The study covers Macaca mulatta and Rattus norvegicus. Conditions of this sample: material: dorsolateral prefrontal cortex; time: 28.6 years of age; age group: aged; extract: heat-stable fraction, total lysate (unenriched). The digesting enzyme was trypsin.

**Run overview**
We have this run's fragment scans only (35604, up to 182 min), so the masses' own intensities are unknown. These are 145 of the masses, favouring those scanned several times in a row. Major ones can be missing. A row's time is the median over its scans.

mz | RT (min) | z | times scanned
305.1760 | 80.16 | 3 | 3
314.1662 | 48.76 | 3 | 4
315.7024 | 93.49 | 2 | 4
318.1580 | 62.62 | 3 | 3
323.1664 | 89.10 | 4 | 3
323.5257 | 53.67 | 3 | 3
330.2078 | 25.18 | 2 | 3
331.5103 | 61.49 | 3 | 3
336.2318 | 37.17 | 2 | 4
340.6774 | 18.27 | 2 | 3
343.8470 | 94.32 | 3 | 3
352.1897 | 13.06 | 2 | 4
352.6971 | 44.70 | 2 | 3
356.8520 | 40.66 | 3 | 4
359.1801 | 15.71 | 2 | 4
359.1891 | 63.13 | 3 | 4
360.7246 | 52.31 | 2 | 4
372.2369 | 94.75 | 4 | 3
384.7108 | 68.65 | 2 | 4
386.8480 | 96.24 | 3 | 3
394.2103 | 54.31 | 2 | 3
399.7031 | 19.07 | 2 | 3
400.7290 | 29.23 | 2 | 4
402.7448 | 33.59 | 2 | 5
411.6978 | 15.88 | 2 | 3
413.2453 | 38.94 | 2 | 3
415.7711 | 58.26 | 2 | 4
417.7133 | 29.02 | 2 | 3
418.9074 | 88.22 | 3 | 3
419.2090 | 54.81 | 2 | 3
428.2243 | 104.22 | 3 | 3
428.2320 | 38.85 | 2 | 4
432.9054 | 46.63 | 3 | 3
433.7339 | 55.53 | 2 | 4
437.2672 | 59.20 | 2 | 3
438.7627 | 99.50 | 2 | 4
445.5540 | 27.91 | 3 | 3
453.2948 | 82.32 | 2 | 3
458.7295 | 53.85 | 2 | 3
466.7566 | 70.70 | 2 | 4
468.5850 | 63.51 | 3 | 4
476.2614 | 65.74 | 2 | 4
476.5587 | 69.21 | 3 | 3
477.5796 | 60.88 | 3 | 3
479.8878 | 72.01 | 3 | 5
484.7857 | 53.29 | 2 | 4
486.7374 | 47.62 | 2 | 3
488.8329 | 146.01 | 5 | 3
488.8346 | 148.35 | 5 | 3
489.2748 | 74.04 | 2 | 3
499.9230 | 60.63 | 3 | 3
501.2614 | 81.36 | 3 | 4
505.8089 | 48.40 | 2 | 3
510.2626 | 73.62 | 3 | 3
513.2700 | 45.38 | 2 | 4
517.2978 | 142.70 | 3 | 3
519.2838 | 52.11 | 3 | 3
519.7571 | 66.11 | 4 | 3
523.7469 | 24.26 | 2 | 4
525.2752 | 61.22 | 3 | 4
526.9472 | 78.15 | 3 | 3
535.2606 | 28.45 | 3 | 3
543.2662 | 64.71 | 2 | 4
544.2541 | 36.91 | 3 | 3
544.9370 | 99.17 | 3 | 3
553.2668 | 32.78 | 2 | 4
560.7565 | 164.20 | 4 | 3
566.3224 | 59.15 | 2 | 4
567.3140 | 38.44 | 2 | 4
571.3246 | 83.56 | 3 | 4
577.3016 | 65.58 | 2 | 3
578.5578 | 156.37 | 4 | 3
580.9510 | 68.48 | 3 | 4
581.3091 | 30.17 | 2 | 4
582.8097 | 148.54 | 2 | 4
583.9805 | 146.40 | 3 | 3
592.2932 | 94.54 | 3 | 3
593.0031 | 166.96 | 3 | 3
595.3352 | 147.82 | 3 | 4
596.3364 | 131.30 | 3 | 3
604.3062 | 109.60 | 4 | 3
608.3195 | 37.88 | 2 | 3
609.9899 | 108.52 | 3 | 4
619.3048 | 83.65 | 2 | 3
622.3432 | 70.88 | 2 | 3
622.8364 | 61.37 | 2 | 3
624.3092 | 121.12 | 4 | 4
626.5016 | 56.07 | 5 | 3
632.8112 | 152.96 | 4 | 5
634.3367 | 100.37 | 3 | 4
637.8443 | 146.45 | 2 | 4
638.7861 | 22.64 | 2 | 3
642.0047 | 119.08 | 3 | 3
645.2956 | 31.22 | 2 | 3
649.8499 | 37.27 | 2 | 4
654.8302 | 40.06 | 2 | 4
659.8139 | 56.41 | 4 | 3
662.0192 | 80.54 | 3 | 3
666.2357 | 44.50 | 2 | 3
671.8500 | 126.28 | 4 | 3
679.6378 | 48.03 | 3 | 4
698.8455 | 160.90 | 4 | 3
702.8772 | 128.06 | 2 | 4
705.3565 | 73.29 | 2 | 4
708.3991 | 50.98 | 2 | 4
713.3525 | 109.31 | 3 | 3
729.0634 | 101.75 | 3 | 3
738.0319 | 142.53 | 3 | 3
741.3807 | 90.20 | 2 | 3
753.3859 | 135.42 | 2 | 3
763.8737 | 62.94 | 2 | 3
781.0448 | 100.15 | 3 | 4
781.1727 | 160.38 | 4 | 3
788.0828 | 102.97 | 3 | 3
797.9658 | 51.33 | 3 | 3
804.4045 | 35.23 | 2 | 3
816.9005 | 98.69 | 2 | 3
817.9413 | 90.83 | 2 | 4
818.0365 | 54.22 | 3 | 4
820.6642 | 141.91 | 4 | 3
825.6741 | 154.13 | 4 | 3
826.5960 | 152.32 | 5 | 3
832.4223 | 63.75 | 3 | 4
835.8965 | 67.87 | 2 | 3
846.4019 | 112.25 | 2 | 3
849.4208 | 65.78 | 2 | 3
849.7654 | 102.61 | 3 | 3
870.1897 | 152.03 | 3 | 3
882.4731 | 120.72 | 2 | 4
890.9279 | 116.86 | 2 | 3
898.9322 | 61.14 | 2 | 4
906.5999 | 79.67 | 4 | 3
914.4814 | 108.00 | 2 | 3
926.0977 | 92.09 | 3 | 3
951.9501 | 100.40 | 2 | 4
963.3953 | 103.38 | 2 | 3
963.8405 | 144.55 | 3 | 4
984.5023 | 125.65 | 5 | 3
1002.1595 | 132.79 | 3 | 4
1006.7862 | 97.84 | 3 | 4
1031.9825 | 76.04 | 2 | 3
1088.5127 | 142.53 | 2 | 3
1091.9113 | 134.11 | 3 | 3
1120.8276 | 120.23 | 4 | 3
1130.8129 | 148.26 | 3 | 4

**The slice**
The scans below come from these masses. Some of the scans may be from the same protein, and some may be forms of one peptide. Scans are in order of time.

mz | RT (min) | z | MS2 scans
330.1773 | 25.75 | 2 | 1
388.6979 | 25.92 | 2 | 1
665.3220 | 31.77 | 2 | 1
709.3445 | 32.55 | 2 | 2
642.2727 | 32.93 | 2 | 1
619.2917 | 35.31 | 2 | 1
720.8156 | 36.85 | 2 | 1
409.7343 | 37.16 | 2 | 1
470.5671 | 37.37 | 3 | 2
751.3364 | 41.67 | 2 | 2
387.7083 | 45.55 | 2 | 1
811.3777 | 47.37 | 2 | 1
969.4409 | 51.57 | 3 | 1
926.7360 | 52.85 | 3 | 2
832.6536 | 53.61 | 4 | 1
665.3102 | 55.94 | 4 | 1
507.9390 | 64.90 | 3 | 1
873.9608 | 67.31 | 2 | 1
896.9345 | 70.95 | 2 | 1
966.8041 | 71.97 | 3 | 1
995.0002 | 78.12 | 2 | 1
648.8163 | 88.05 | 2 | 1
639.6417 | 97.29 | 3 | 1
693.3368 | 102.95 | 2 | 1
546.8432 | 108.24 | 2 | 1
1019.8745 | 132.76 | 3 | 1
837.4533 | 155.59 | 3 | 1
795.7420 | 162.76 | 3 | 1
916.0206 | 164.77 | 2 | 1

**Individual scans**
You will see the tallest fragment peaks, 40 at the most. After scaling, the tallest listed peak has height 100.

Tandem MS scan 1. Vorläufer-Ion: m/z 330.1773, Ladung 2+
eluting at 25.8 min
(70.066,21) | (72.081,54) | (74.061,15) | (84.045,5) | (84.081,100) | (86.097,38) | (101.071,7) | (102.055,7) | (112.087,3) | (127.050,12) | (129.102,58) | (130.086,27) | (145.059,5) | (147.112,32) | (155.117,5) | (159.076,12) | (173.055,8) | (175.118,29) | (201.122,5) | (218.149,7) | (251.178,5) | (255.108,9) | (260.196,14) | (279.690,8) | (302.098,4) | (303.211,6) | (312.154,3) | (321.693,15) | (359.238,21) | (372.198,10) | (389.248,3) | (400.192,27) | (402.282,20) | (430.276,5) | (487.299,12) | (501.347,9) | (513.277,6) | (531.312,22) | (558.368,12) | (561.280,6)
Best match: GDGAALR, probable, 95%
Peak identities: imm. L/I 86.097 | imm. R-17 112.087 | a2 145.059 | b2 173.055 | y1 175.118 | y3 359.238 | y4 430.276 | y5 487.299

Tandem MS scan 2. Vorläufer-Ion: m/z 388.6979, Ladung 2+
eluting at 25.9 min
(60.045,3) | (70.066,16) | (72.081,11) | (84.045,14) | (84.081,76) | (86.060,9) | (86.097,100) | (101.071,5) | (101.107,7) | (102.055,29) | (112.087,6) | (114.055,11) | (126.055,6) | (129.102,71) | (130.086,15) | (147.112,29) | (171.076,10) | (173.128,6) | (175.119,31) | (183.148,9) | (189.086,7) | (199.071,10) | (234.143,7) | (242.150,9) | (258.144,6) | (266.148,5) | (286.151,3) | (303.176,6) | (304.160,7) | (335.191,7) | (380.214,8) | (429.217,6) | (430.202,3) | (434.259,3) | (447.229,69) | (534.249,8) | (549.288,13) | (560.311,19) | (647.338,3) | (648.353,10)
Best match: ESLGSQR, confident, 99%
Peak identities: imm. S 60.045 | imm. E-18 84.045 | imm. L/I 86.097 | imm. Q 101.071 | a1 102.055 | imm. R-17 112.087 | y1 175.119 | a2 189.086 | b2-18 199.071 | internal-SLG 258.144 | y2-17 286.151 | y2 303.176 | y4-18 429.217 | y4-17 430.202 | y4 447.229 | y5 560.311 | y6 647.338

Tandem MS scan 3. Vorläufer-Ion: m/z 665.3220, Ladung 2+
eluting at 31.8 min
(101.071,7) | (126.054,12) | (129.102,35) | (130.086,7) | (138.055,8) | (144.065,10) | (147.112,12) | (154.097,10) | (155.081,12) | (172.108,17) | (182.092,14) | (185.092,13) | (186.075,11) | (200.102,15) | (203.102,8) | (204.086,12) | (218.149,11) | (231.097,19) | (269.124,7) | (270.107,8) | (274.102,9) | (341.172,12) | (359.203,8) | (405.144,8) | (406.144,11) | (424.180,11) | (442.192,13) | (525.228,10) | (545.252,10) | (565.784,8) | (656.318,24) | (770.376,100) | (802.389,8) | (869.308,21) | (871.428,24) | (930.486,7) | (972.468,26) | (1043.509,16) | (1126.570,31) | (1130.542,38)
Best match: QASATTPGQESPR, confident, 99%
Peak identities: a1 101.071 | internal-PG 155.081 | a2 172.108 | b2-18 182.092 | internal-SP 185.092 | b2 200.102 | internal-TT 203.102 | b3-18 269.124 | b3-17 270.107 | y3 359.203 | b5-17 442.192 | p-18^2 656.318 | y7 770.376 | y8 871.428 | y9 972.468 | y10 1043.509 | y11 1130.542

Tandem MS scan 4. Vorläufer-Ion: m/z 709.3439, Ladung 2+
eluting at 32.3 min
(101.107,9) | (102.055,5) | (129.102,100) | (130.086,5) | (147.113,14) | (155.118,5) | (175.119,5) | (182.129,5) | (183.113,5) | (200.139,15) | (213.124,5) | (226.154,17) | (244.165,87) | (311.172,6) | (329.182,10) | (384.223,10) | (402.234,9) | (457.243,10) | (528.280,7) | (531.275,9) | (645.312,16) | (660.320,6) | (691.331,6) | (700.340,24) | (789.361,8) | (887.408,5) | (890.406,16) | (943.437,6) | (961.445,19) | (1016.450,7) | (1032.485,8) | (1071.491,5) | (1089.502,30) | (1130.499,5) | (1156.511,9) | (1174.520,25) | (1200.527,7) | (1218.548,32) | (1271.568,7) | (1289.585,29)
Best match: KAEGAATEEEGTPK, confident, 99%
Peak identities: a1 101.107 | imm. E 102.055 | y1-18 129.102 | y1-17 130.086 | y1 147.113 | b2-18 182.129 | b2-17 183.113 | b2 200.139 | y2-18 226.154 | y2 244.165 | b3-18 311.172 | b3 329.182 | y4-18 384.223 | y4 402.234 | b5 457.243 | b6 528.280 | y5 531.275 | y6 660.320 | p-18^2 700.340 | y7 789.361 | b9 887.408 | y8 890.406 | y9-18 943.437 | y9 961.445 | b10 1016.450 | y10 1032.485 | y11-18 1071.491 | y11 1089.502 | b12-18 1156.511 | b12 1174.520 | y12-18 1200.527 | y12 1218.548 | b13 1271.568 | y13 1289.585

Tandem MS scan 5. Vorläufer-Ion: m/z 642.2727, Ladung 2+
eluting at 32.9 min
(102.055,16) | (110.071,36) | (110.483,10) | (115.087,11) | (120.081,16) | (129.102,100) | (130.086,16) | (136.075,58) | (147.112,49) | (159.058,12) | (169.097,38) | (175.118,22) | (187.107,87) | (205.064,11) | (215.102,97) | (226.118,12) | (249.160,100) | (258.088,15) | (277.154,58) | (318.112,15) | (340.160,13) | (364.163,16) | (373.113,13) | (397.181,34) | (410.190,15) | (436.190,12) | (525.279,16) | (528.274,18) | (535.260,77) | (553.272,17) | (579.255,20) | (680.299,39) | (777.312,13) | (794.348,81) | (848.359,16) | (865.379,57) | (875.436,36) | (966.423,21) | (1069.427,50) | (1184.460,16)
Best match: VDCTANTNTCNK, confident, 99%
Peak identities: y1-18 129.102 | y1-17 130.086 | y1 147.112 | a2 187.107 | internal-CT 205.064 | b2 215.102 | b3 318.112 | y3 364.163 | y5 579.255 | y6 680.299 | y7-17 777.312 | y7 794.348 | y8-17 848.359 | y8 865.379 | y9 966.423 | y10 1069.427 | y11 1184.460

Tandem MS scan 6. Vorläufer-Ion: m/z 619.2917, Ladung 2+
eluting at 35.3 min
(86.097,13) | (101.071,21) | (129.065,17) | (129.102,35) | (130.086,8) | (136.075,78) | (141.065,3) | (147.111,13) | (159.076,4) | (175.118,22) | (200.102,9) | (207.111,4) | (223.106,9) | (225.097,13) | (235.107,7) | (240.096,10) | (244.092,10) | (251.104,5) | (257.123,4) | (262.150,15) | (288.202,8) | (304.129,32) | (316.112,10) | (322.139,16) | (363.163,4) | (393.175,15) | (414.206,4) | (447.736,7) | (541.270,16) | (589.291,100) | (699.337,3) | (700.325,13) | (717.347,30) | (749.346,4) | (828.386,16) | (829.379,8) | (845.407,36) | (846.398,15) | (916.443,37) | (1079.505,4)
Best match: ASYAQQPTESR, confident, 99%
Peak identities: imm. Q 101.071 | imm. Y 136.075 | b2-18 141.065 | b2 159.076 | y1 175.118 | internal-AQ 200.102 | internal-YA-28 207.111 | internal-SY-28 223.106 | internal-YA 235.107 | internal-SY 251.104 | internal-QQ 257.123 | y2 262.150 | b3-18 304.129 | b3 322.139 | internal-YAQ 363.163 | b4 393.175 | y7-18^2 414.206 | y5 589.291 | y6-18 699.337 | y6-17 700.325 | y6 717.347 | y7-17 828.386 | b8-18 829.379 | y7 845.407 | y8 916.443 | y9 1079.505

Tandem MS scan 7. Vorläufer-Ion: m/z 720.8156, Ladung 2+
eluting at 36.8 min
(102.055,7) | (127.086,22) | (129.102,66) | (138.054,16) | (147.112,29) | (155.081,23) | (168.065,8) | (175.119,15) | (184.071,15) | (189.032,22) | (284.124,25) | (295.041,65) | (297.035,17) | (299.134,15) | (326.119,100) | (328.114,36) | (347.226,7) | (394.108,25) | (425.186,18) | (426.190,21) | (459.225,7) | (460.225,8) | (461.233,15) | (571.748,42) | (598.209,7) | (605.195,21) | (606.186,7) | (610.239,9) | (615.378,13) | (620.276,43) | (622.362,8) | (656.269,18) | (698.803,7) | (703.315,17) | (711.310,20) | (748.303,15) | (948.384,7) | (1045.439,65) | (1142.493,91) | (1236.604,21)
Best match: GSGPPPAEEEEGER, probable, 90%
Peak identities: imm. E 102.055 | y1 175.119 | b3-18 184.071 | b4 299.134 | y10^2 571.748 | y11^2 620.276 | y6 748.303 | y8 948.384 | y9 1045.439 | y10 1142.493

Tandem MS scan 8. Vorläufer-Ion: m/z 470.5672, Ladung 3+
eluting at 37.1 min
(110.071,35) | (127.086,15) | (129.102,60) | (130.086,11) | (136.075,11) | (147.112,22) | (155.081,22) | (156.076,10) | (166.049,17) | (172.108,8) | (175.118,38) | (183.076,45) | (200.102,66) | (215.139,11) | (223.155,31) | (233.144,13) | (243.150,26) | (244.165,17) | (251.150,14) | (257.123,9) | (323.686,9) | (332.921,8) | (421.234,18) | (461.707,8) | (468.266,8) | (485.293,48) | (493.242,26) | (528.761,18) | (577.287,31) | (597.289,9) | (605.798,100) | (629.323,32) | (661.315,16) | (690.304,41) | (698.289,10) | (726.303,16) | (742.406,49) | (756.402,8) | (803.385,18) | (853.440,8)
Best match: AQGPAGQEADGPRR, probable, 90%
Peak identities: internal-GP-28 127.086 | internal-GP 155.081 | a2 172.108 | y1 175.118 | b2-17 183.076 | b2 200.102 | y4^2 243.150 | b3 257.123 | y4-17 468.266 | y4 485.293 | y9^2 493.242 | y10^2 528.761 | y11^2 577.287 | y12-17^2 597.289 | y12^2 605.798 | y13-17^2 661.315

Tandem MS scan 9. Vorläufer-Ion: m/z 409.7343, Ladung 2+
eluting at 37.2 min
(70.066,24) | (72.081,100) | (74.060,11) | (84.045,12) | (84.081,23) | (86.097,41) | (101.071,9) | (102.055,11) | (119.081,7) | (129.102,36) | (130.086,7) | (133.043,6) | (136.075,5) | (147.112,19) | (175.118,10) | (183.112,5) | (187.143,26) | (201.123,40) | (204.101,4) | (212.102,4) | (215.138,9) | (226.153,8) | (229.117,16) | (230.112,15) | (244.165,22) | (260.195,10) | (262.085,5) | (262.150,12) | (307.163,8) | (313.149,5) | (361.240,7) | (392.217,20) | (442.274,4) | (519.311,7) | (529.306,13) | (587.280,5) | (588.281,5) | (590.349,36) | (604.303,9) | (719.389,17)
Best match: VEASATLK, confident, 99%
Peak identities: imm. V 72.081 | imm. T 74.060 | imm. E-18 84.045 | imm. K-17 84.081 | imm. L/I 86.097 | imm. E 102.055 | y1-18 129.102 | y1-17 130.086 | y1 147.112 | internal-TL-28 187.143 | a2 201.123 | internal-ASA-18 212.102 | internal-TL 215.138 | b2 229.117 | internal-ASA 230.112 | y2 260.195 | y3 361.240 | y5 519.311 | y6 590.349 | y7 719.389

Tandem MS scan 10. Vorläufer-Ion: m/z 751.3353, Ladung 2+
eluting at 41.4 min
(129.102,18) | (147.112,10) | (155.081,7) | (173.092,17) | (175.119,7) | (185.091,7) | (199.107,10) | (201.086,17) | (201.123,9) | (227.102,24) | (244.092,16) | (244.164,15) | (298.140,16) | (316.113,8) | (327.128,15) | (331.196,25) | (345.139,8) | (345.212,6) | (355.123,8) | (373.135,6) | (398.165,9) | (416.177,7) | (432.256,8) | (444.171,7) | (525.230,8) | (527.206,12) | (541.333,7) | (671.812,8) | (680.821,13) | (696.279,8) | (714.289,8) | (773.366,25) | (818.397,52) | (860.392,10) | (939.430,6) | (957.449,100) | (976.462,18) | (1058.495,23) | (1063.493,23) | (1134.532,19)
Best match: none found

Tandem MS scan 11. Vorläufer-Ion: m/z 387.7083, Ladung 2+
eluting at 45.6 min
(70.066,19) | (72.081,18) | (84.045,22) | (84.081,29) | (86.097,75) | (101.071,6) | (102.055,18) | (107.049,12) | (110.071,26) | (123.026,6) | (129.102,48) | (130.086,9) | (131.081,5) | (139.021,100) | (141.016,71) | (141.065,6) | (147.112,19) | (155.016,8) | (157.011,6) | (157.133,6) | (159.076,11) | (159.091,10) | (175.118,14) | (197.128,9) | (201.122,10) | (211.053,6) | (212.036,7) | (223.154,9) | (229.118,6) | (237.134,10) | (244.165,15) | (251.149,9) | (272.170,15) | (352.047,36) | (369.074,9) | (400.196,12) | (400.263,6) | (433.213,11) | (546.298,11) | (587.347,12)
Best match: LDLGSGGR, probable, 90%
Peak identities: imm. L/I 86.097 | y1 175.118 | a2 201.122 | b2 229.118 | y5 433.213 | y6 546.298

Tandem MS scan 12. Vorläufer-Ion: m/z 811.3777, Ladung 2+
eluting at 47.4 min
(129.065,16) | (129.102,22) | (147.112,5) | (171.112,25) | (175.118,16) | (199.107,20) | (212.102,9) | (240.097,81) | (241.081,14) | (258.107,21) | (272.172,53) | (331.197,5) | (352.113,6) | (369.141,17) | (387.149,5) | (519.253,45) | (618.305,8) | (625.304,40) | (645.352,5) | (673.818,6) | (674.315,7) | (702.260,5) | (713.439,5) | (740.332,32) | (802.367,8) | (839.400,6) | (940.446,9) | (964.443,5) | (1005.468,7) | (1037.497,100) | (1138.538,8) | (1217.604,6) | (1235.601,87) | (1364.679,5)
Best match: EQEPTPTVDSHEPR, confident, 99%
Peak identities: internal-PT-28 171.112 | y1 175.118 | internal-PT 199.107 | b2-18 240.097 | b2-17 241.081 | b2 258.107 | y2 272.172 | b3-18 369.141 | b3 387.149 | y9^2 519.253 | y11^2 618.305 | y5 625.304 | y12-18^2 673.818 | y12-17^2 674.315 | y6 740.332 | p-18^2 802.367 | y7 839.400 | y8 940.446 | y9 1037.497 | y10 1138.538 | y11 1235.601

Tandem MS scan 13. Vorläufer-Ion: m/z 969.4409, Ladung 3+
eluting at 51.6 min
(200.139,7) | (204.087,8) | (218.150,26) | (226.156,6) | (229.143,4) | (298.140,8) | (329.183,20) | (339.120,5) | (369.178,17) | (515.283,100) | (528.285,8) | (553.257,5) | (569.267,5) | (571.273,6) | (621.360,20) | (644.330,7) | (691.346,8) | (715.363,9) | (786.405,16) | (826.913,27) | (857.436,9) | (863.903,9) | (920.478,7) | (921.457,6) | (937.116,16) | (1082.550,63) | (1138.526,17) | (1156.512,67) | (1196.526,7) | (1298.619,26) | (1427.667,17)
Relative to scan 4, the neutral mass is about 1488.63 Da heavier. Recurring here: that scan's b2, b3 and b6.
Best match: KAEGAATEEEGT[Phospho]PKESEPQAAAEPAEAK, likely, 70%; alternatively KAEGAAT[Phospho]EEEGTPKESEPQAAAEPAEAK, unlikely, 20%
The fragments leave the site open.
Peak identities (best match): b2 200.139 | y2 218.150 | internal-PK 226.156 | internal-AEP 298.140 | b3 329.183 | b4-17 369.178 | y5 515.283 | b6 528.285 | internal-PKESE 571.273 | y6 644.330 | y7 715.363 | y8 786.405 | y16^2 826.913 | y9 857.436 | b17-98^2 863.903 | y11 1082.550 | b12-98 1156.512 | b23^2 1196.526 | y13 1298.619 | y14 1427.667

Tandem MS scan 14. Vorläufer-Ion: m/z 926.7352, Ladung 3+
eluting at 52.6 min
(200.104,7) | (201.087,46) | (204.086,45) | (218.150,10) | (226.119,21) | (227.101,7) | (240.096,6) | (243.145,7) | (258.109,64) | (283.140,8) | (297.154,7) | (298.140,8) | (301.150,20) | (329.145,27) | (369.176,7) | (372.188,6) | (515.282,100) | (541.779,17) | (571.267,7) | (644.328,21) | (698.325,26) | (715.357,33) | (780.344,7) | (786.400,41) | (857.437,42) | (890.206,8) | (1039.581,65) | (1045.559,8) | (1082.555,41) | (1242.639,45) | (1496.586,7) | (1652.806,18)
Best match: AEGAATEEEGT[Phospho]PKESEPQAAAEPAEAK, possible, 55%; alternatively AEGAAT[Phospho]EEEGTPKESEPQAAAEPAEAK, unlikely, 25%; alternatively AEGAATEEEGTPKES[Phospho]EPQAAAEPAEAK, unlikely, 10%
The fragments leave the site open.
Peak identities (best match): internal-QA 200.104 | b2 201.087 | y2 218.150 | internal-PQ 226.119 | internal-EP 227.101 | b3-18 240.096 | b3 258.109 | internal-PQA 297.154 | internal-AEP 298.140 | a4 301.150 | b4 329.145 | internal-AAEP 369.176 | y5 515.282 | y11^2 541.779 | y6 644.328 | y7-17 698.325 | y7 715.357 | y8 786.400 | y9 857.437 | y11 1082.555 | y16 1652.806

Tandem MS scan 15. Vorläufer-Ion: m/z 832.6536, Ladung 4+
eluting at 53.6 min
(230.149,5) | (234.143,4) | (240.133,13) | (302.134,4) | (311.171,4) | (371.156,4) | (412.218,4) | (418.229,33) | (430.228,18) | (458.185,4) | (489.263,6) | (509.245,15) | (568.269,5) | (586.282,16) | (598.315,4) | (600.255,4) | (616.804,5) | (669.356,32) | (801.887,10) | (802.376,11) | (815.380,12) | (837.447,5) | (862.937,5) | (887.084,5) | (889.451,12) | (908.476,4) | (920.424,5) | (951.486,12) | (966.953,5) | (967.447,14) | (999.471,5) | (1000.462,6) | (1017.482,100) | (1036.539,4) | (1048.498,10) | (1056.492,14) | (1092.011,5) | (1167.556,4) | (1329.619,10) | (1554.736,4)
Best match: KTEAPAAPAAQETKSDGAPASDSKPGSSEAAPSSK via the M+1 peak, probable, 90%
Peak identities: b2 230.149 | y2 234.143 | internal-APA 240.133 | internal-TEA 302.134 | internal-APAA 311.171 | internal-PASD 371.156 | b4-18 412.218 | y4 418.229 | b4 430.228 | internal-PASDS 458.185 | y5 489.263 | y11^2 509.245 | internal-PASDSK 586.282 | b6 598.315 | y13^2 616.804 | b7 669.356 | y17^2 801.887 | b9 837.447 | b18^2 862.937 | b10 908.476 | y10 920.424 | y21^2 966.953 | y21^2 iso1 967.447 | y11-18 999.471 | y11-17 1000.462 | y11 1017.482 | b11 1036.539 | y28^2 1329.619

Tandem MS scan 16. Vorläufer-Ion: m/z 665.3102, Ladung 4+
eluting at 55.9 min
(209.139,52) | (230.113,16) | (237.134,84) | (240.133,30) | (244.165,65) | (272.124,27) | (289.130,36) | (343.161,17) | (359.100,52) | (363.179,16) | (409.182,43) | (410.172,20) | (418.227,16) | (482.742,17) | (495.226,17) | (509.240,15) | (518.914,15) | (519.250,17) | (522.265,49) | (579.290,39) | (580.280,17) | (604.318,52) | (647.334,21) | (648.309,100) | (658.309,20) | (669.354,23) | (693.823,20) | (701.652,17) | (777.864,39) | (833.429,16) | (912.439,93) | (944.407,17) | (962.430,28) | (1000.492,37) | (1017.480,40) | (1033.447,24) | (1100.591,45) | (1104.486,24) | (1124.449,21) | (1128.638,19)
Best match: AAEAAAAPAESAAPAAGEEPSKEEGEPK plus a sodium ion in place of a proton (+21.982 Da), site not determined, possible, 40%; alternatively anything else, possible, 60%
Peak identities: internal-SAA 230.113 | internal-AAP 240.133 | y2 244.165 | b3 272.124 | b4 343.161 | y15^3 518.914 | y15^3 iso1 519.250 | y12^2 658.309 | y13^2 693.823 | y21^3 701.652 | y15^2 777.864 | b11-18 944.407 | y9 1000.492 | b12 1033.447 | b13 1104.486

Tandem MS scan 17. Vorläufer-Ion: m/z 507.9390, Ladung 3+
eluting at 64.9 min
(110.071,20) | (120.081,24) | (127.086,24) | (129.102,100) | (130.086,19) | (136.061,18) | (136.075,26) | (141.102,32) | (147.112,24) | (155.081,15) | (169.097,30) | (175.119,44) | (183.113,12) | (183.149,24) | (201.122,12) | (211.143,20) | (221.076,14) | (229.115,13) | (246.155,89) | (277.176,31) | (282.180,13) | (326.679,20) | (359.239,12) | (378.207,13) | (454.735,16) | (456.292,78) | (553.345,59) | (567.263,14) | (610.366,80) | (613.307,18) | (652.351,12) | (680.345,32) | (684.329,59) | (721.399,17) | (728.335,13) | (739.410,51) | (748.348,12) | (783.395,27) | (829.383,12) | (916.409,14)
Best match: GPSKGEAGVEGPPLAR, confident, 99%
Peak identities: a2 127.086 | b2 155.081 | y1 175.119 | internal-PL-28 183.149 | internal-PL 211.143 | y2 246.155 | y5^2 277.176 | internal-PLA 282.180 | y3 359.239 | y4 456.292 | y5 553.345 | y6 610.366 | b8 684.329 | y7-18 721.399 | y7 739.410 | b9 783.395

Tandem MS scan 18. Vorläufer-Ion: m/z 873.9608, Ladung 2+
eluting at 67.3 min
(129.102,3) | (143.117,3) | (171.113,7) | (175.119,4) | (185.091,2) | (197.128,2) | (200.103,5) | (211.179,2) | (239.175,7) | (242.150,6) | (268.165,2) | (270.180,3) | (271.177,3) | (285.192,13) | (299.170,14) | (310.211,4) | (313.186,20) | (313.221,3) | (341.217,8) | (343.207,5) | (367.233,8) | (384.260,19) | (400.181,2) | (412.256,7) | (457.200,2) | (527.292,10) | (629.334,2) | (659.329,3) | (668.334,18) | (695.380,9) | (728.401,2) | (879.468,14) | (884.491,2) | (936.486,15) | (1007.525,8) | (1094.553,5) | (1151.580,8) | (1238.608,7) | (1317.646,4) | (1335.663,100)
Best match: VAAGLPSGSAGPSPAPSPAR, confident, 99%
Peak identities: a2 143.117 | b2 171.113 | y1 175.119 | internal-PS 185.091 | internal-AAG 200.103 | b3 242.150 | internal-GLP 268.165 | a4 271.177 | b4 299.170 | internal-AAGL 313.186 | y3 343.207 | a5 384.260 | internal-PSGSA 400.181 | b5 412.256 | internal-PSGSAG 457.200 | y5 527.292 | y15-18^2 659.329 | y15^2 668.334 | y7 695.380 | y9 879.468 | y10 936.486 | y11 1007.525 | y12 1094.553 | y13 1151.580 | y14 1238.608 | y15-18 1317.646 | y15 1335.663

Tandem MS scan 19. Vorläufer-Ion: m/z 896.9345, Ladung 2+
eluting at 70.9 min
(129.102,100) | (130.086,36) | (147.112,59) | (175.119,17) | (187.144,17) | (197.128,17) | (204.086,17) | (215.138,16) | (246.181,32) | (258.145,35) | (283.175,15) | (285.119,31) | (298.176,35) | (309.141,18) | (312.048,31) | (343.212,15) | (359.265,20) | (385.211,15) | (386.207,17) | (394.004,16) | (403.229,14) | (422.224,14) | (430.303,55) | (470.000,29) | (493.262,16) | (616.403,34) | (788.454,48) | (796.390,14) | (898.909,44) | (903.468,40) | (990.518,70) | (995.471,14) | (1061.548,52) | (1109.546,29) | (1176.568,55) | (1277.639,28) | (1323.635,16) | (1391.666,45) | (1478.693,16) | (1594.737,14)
Best match: KAAAEDVNVTFEDQQK, possible, 60%; alternatively anything else, possible, 40%
Peak identities: y1-18 129.102 | y1-17 130.086 | y1 147.112 | y2-17 258.145 | y3-17 386.207 | y3 403.229

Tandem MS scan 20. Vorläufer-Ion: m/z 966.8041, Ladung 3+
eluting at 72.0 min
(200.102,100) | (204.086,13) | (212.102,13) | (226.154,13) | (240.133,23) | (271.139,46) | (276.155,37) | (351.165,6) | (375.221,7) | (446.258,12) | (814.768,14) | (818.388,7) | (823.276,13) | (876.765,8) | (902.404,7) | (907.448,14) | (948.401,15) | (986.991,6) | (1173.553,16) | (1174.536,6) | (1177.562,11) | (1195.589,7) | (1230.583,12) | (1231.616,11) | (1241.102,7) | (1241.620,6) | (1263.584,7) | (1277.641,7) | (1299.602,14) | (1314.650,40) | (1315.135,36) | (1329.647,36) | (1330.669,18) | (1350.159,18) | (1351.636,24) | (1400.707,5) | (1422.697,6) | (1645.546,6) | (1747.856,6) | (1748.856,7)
Best match: AQAPAASAEEPKPVEAPAANSDQTVAVKE with a sodium ion in place of a proton (+21.982 Da) (unlocalised), possible, 40%; alternatively anything else, possible, 60%
Peak identities: b2 200.102 | internal-PK 226.154 | internal-APA 240.133 | b3 271.139 | y2 276.155 | b4-17 351.165 | y3 375.221 | y4 446.258 | y26^3 876.765 | y19^2 986.991 | b24^2 1177.562 | y24^2 1230.583 | b13-17 1231.616 | y26^2 1314.650 | y13 1329.647 | b14-17 1330.669 | y27^2 1350.159 | y14 1400.707 | y17 1747.856 | y17 iso1 1748.856

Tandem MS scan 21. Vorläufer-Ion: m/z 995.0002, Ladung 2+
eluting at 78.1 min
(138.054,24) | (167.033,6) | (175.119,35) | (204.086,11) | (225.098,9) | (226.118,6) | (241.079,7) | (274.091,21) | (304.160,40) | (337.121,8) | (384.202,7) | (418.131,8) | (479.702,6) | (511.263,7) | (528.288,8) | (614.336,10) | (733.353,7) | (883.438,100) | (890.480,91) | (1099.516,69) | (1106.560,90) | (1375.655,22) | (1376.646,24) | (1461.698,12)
Best match: VNPFRPGDSEPPPAPGAQR, probable, 90%
Peak identities: y1 175.119 | internal-APG 226.118 | y5-17 511.263 | y5 528.288 | b5 614.336 | b8 883.438 | y9 890.480 | b10 1099.516 | y11 1106.560 | y14 1375.655 | y14 iso1 1376.646 | b14 1461.698

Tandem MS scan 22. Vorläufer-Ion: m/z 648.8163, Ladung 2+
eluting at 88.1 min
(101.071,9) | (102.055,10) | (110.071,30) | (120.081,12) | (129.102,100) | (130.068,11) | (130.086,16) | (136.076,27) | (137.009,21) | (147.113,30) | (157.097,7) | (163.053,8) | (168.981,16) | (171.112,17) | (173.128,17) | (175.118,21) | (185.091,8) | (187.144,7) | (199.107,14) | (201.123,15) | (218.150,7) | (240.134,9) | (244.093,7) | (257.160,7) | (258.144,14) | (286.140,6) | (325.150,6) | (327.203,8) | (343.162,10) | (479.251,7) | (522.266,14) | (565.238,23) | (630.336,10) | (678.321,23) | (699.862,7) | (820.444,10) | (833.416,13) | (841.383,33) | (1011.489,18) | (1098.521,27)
Best match: TPSGLYLGTCER, confident, 99%
Peak identities: imm. E 102.055 | imm. Y 136.076 | a2 171.112 | y1 175.118 | b2 199.107 | a3 258.144 | b3 286.140 | b4-18 325.150 | b4 343.162 | y5 565.238 | y6 678.321 | y7 841.383 | y9 1011.489 | y10 1098.521

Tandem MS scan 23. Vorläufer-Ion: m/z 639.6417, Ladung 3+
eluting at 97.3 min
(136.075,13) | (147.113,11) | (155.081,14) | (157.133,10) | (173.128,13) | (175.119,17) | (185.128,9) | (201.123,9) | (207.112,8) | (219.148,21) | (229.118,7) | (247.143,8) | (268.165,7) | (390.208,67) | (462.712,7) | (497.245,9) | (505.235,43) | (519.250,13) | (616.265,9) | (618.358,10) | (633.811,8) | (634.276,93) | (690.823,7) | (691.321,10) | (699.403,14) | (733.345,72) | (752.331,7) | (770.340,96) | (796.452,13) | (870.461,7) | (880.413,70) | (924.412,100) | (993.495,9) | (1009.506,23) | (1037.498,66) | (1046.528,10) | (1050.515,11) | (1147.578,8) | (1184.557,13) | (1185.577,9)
Best match: RGPGESADPGLFVEDGTGR, confident, 99%
Peak identities: internal-GP 155.081 | y1 175.119 | internal-VE-28 201.123 | internal-FV-28 219.148 | internal-VE 229.118 | internal-FV 247.143 | internal-PGL 268.165 | y4 390.208 | b10^2 462.712 | b5 497.245 | y5 505.235 | b11^2 519.250 | y6-18 616.265 | b13-17^2 633.811 | y6 634.276 | y7 733.345 | b8-18 752.331 | b8 770.340 | y8 880.413 | b10 924.412 | y9 993.495 | a11 1009.506 | b11 1037.498 | y10 1050.515 | y11 1147.578 | b12 1184.557

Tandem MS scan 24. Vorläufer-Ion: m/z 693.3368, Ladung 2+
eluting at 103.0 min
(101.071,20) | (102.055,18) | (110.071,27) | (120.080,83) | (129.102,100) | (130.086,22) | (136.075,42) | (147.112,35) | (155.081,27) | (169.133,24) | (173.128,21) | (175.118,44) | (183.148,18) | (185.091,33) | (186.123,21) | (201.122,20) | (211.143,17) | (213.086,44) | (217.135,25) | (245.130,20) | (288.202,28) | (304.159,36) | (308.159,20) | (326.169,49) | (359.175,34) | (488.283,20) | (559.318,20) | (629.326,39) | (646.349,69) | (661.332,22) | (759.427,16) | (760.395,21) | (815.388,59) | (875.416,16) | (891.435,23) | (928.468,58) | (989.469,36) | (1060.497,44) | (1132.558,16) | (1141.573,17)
Best match: DPLANDVAEQWK, confident, 99%
Peak identities: imm. Q 101.071 | imm. E 102.055 | y1-18 129.102 | y1-17 130.086 | y1 147.112 | a2 185.091 | b2 213.086 | b3-18 308.159 | b3 326.169 | y5 661.332 | y6 760.395 | y7 875.416 | y8 989.469 | y9 1060.497

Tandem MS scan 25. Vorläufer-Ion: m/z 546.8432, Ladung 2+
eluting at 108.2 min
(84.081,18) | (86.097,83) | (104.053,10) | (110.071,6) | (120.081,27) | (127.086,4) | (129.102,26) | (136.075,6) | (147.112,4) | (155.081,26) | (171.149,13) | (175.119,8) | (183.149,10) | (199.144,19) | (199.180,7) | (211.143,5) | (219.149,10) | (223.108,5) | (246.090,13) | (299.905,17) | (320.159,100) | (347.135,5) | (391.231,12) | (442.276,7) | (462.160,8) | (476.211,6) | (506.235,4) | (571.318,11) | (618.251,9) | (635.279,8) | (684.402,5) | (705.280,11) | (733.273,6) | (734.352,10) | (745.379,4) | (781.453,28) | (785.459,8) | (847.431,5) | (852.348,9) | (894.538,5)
Best match: VVLPIEAPVR, confident, 99%
Peak identities: imm. L/I 86.097 | a2 171.149 | y1 175.119 | b2 199.144 | y7^2 391.231 | y4 442.276 | y5 571.318 | y6 684.402 | y7 781.453 | y8 894.538

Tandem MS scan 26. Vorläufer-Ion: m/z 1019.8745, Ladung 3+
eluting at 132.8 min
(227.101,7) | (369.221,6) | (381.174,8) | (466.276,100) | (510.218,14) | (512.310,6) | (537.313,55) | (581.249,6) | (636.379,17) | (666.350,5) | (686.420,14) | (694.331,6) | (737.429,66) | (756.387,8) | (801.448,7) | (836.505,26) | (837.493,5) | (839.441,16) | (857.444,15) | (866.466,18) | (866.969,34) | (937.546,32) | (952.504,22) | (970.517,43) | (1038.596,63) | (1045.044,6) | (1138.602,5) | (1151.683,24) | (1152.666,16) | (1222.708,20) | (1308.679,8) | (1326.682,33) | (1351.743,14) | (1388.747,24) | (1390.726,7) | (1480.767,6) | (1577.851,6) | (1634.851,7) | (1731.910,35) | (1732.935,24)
Best match: GSEGKPSLTLPASTPGPEEALTTVTVAPPPR, confident, 99%
Peak identities: internal-PE 227.101 | y3 369.221 | internal-PGPE 381.174 | y4 466.276 | internal-PGPEE 510.218 | internal-PSLTL 512.310 | y5 537.313 | y6 636.379 | y7 737.429 | b8 756.387 | y8 836.505 | b9-18 839.441 | b9 857.444 | y17^2 866.466 | y17^2 iso1 866.969 | y9 937.546 | b10-18 952.504 | b10 970.517 | y10 1038.596 | b12 1138.602 | y11 1151.683 | y12 1222.708 | b14-18 1308.679 | b14 1326.682 | y13 1351.743 | b16 1480.767 | y15 1577.851 | y16 1634.851 | y17 1731.910

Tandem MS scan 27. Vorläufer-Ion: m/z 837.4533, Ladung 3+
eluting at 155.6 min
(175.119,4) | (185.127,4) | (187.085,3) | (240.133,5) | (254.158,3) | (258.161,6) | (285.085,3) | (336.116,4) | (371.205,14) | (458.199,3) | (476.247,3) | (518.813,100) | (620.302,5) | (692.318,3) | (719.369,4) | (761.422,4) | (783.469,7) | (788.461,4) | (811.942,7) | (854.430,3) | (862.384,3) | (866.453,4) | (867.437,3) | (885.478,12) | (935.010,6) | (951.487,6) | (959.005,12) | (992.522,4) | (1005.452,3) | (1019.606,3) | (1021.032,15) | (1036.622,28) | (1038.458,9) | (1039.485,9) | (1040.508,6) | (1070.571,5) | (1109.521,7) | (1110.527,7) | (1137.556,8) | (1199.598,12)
Best match: LAWVGDVFTATPTDPRPLTSPLR, confident, 99%
Peak identities: y1 175.119 | b2 185.127 | internal-PR 254.158 | b3 371.205 | internal-WVGD 458.199 | y9^2 518.813 | y14^2 761.422 | y7 783.469 | y15^2 811.942 | y16^2 885.478 | y17^2 935.010 | y18^2 992.522 | y19^2 1021.032 | y9 1036.622 | y20^2 1070.571

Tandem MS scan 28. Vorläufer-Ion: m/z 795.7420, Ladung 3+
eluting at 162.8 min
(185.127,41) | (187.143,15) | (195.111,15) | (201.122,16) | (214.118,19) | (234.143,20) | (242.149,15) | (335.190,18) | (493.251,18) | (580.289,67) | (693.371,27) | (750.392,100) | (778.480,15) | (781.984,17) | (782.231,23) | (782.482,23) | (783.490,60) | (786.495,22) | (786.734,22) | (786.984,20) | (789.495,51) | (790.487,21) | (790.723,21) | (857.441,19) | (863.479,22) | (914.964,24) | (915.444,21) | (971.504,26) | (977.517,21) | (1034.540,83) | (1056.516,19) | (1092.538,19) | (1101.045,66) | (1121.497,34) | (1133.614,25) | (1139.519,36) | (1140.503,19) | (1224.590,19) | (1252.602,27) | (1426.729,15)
Best match: none found

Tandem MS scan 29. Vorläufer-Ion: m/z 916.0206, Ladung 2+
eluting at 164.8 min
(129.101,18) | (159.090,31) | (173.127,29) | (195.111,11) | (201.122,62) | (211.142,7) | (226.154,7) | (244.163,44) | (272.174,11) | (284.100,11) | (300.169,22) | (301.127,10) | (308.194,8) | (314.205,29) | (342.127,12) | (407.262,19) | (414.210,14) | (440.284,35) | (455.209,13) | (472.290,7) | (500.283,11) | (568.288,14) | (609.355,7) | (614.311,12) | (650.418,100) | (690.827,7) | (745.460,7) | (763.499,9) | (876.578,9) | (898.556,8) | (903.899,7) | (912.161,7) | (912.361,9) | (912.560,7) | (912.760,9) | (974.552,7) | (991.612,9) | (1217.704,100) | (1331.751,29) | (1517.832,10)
Best match: TVLWNPEDLIPLPVPK, confident, 99%
Peak identities: y1-18 129.101 | imm. W 159.090 | a2 173.127 | b2 201.122 | internal-IP 211.142 | y2-18 226.154 | y2 244.163 | internal-LW-28 272.174 | internal-LW 300.169 | internal-WN 301.127 | internal-PLP 308.194 | b3 314.205 | internal-PED 342.127 | internal-PLPV 407.262 | internal-LWN 414.210 | y4 440.284 | internal-PEDL 455.209 | a4 472.290 | b4 500.283 | y11^2 609.355 | y6 650.418 | y7 763.499 | y8 876.578 | y9 991.612 | y11 1217.704 | y12 1331.751 | y13 1517.832

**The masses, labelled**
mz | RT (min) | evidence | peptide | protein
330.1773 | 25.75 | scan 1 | GDGAALR | Pre-rRNA-processing protein TSR2 homolog (G7NRI0)
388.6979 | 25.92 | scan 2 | ESLGSQR | Zinc finger piccolo-type domain-containing protein (G7MIM0)
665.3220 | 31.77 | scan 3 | QASATTPGQESPR | Zinc finger piccolo-type domain-containing protein (G7MIM0)
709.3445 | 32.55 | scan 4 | KAEGAATEEEGTPK | BASP1
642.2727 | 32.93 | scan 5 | VDCTANTNTCNK | PDIA3
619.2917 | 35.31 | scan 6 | ASYAQQPTESR | HSPG2
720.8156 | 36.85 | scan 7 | GSGPPPAEEEEGER | ZC3H4
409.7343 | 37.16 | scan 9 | VEASATLK | CASKIN1
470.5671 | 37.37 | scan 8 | AQGPAGQEADGPRR | Zinc finger piccolo-type domain-containing protein (G7MIM0)
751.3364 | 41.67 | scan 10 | unlabelled | -
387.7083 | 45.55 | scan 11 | LDLGSGGR | LMTK3
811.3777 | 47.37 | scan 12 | EQEPTPTVDSHEPR | JPT2
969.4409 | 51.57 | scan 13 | KAEGAATEEEGT[Phospho]PKESEPQAAAEPAEAK (site uncertain) | BASP1
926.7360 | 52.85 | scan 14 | AEGAATEEEGT[Phospho]PKESEPQAAAEPAEAK (site uncertain) | BASP1
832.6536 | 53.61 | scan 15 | KTEAPAAPAAQETKSDGAPASDSKPGSSEAAPSSK via the M+1 peak | BASP1
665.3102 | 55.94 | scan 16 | AAEAAAAPAESAAPAAGEEPSKEEGEPK plus a sodium ion in place of a proton (+21.982 Da), site not determined (only a guess) | BASP1, if the peptide is right
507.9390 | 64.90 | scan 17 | GPSKGEAGVEGPPLAR | CASKIN1
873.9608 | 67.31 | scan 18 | VAAGLPSGSAGPSPAPSPAR | CASKIN1
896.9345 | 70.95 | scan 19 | KAAAEDVNVTFEDQQK (uncertain) | PFDN4, if the peptide is right
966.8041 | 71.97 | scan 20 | AQAPAASAEEPKPVEAPAANSDQTVAVKE, carrying a sodium ion in place of a proton (+21.982 Da) at an undetermined site (only a guess) | BASP1, if the peptide is right
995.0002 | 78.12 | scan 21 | VNPFRPGDSEPPPAPGAQR | ZYX
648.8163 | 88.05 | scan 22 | TPSGLYLGTCER | HSPG2
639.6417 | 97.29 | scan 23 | RGPGESADPGLFVEDGTGR | CASKIN1
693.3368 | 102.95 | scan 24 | DPLANDVAEQWK | UBE2N
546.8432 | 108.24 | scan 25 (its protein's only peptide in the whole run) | VVLPIEAPVR | MT-CO2 (rests on one peptide)
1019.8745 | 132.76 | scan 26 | GSEGKPSLTLPASTPGPEEALTTVTVAPPPR | PRRC2A
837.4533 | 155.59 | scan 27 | LAWVGDVFTATPTDPRPLTSPLR | PRRC2A
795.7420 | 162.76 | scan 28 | unlabelled | -
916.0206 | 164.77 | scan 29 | TVLWNPEDLIPLPVPK | ZC3H4

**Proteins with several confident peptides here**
- Scans 2, 3 and 8: 3 peptides of Zinc finger piccolo-type domain-containing protein (EGK_11633, G7MIM0). These scans cover residues 56-62, 70-82 and 86-99 of its 4131 residues.
- Scans 4, 13, 14 and 15: 4 peptides of Brain abundant membrane attached signal protein 1 (BASP1, H9ERL9). These scans cover residues 25-52 and 150-184 of its 227 residues. Scans 16 and 20 may belong here too.
- Scans 6 and 22: 2 peptides of Basement membrane-specific heparan sulfate proteoglycan core protein (HSPG2, A0A5F8A9Z8). These scans cover residues 1088-1098 and 1144-1155 of its 4680 residues.
- Scans 7 and 29: 2 peptides of Zinc finger CCCH domain-containing protein 4 (ZC3H4, A0A5F7Z7K5). These scans cover residues 924-937 and 983-998 of its 1310 residues.
- Scans 9, 17, 18 and 23: 4 peptides of Caskin-1 (CASKIN1, F6QHA2). These scans cover residues 1079-1097, 1102-1125 and 1286-1305 of its 1428 residues.
- Scans 26 and 27: 2 peptides of Protein PRRC2A (PRRC2A, Q5TM26). These scans cover residues 789-811 and 1273-1303 of its 2160 residues.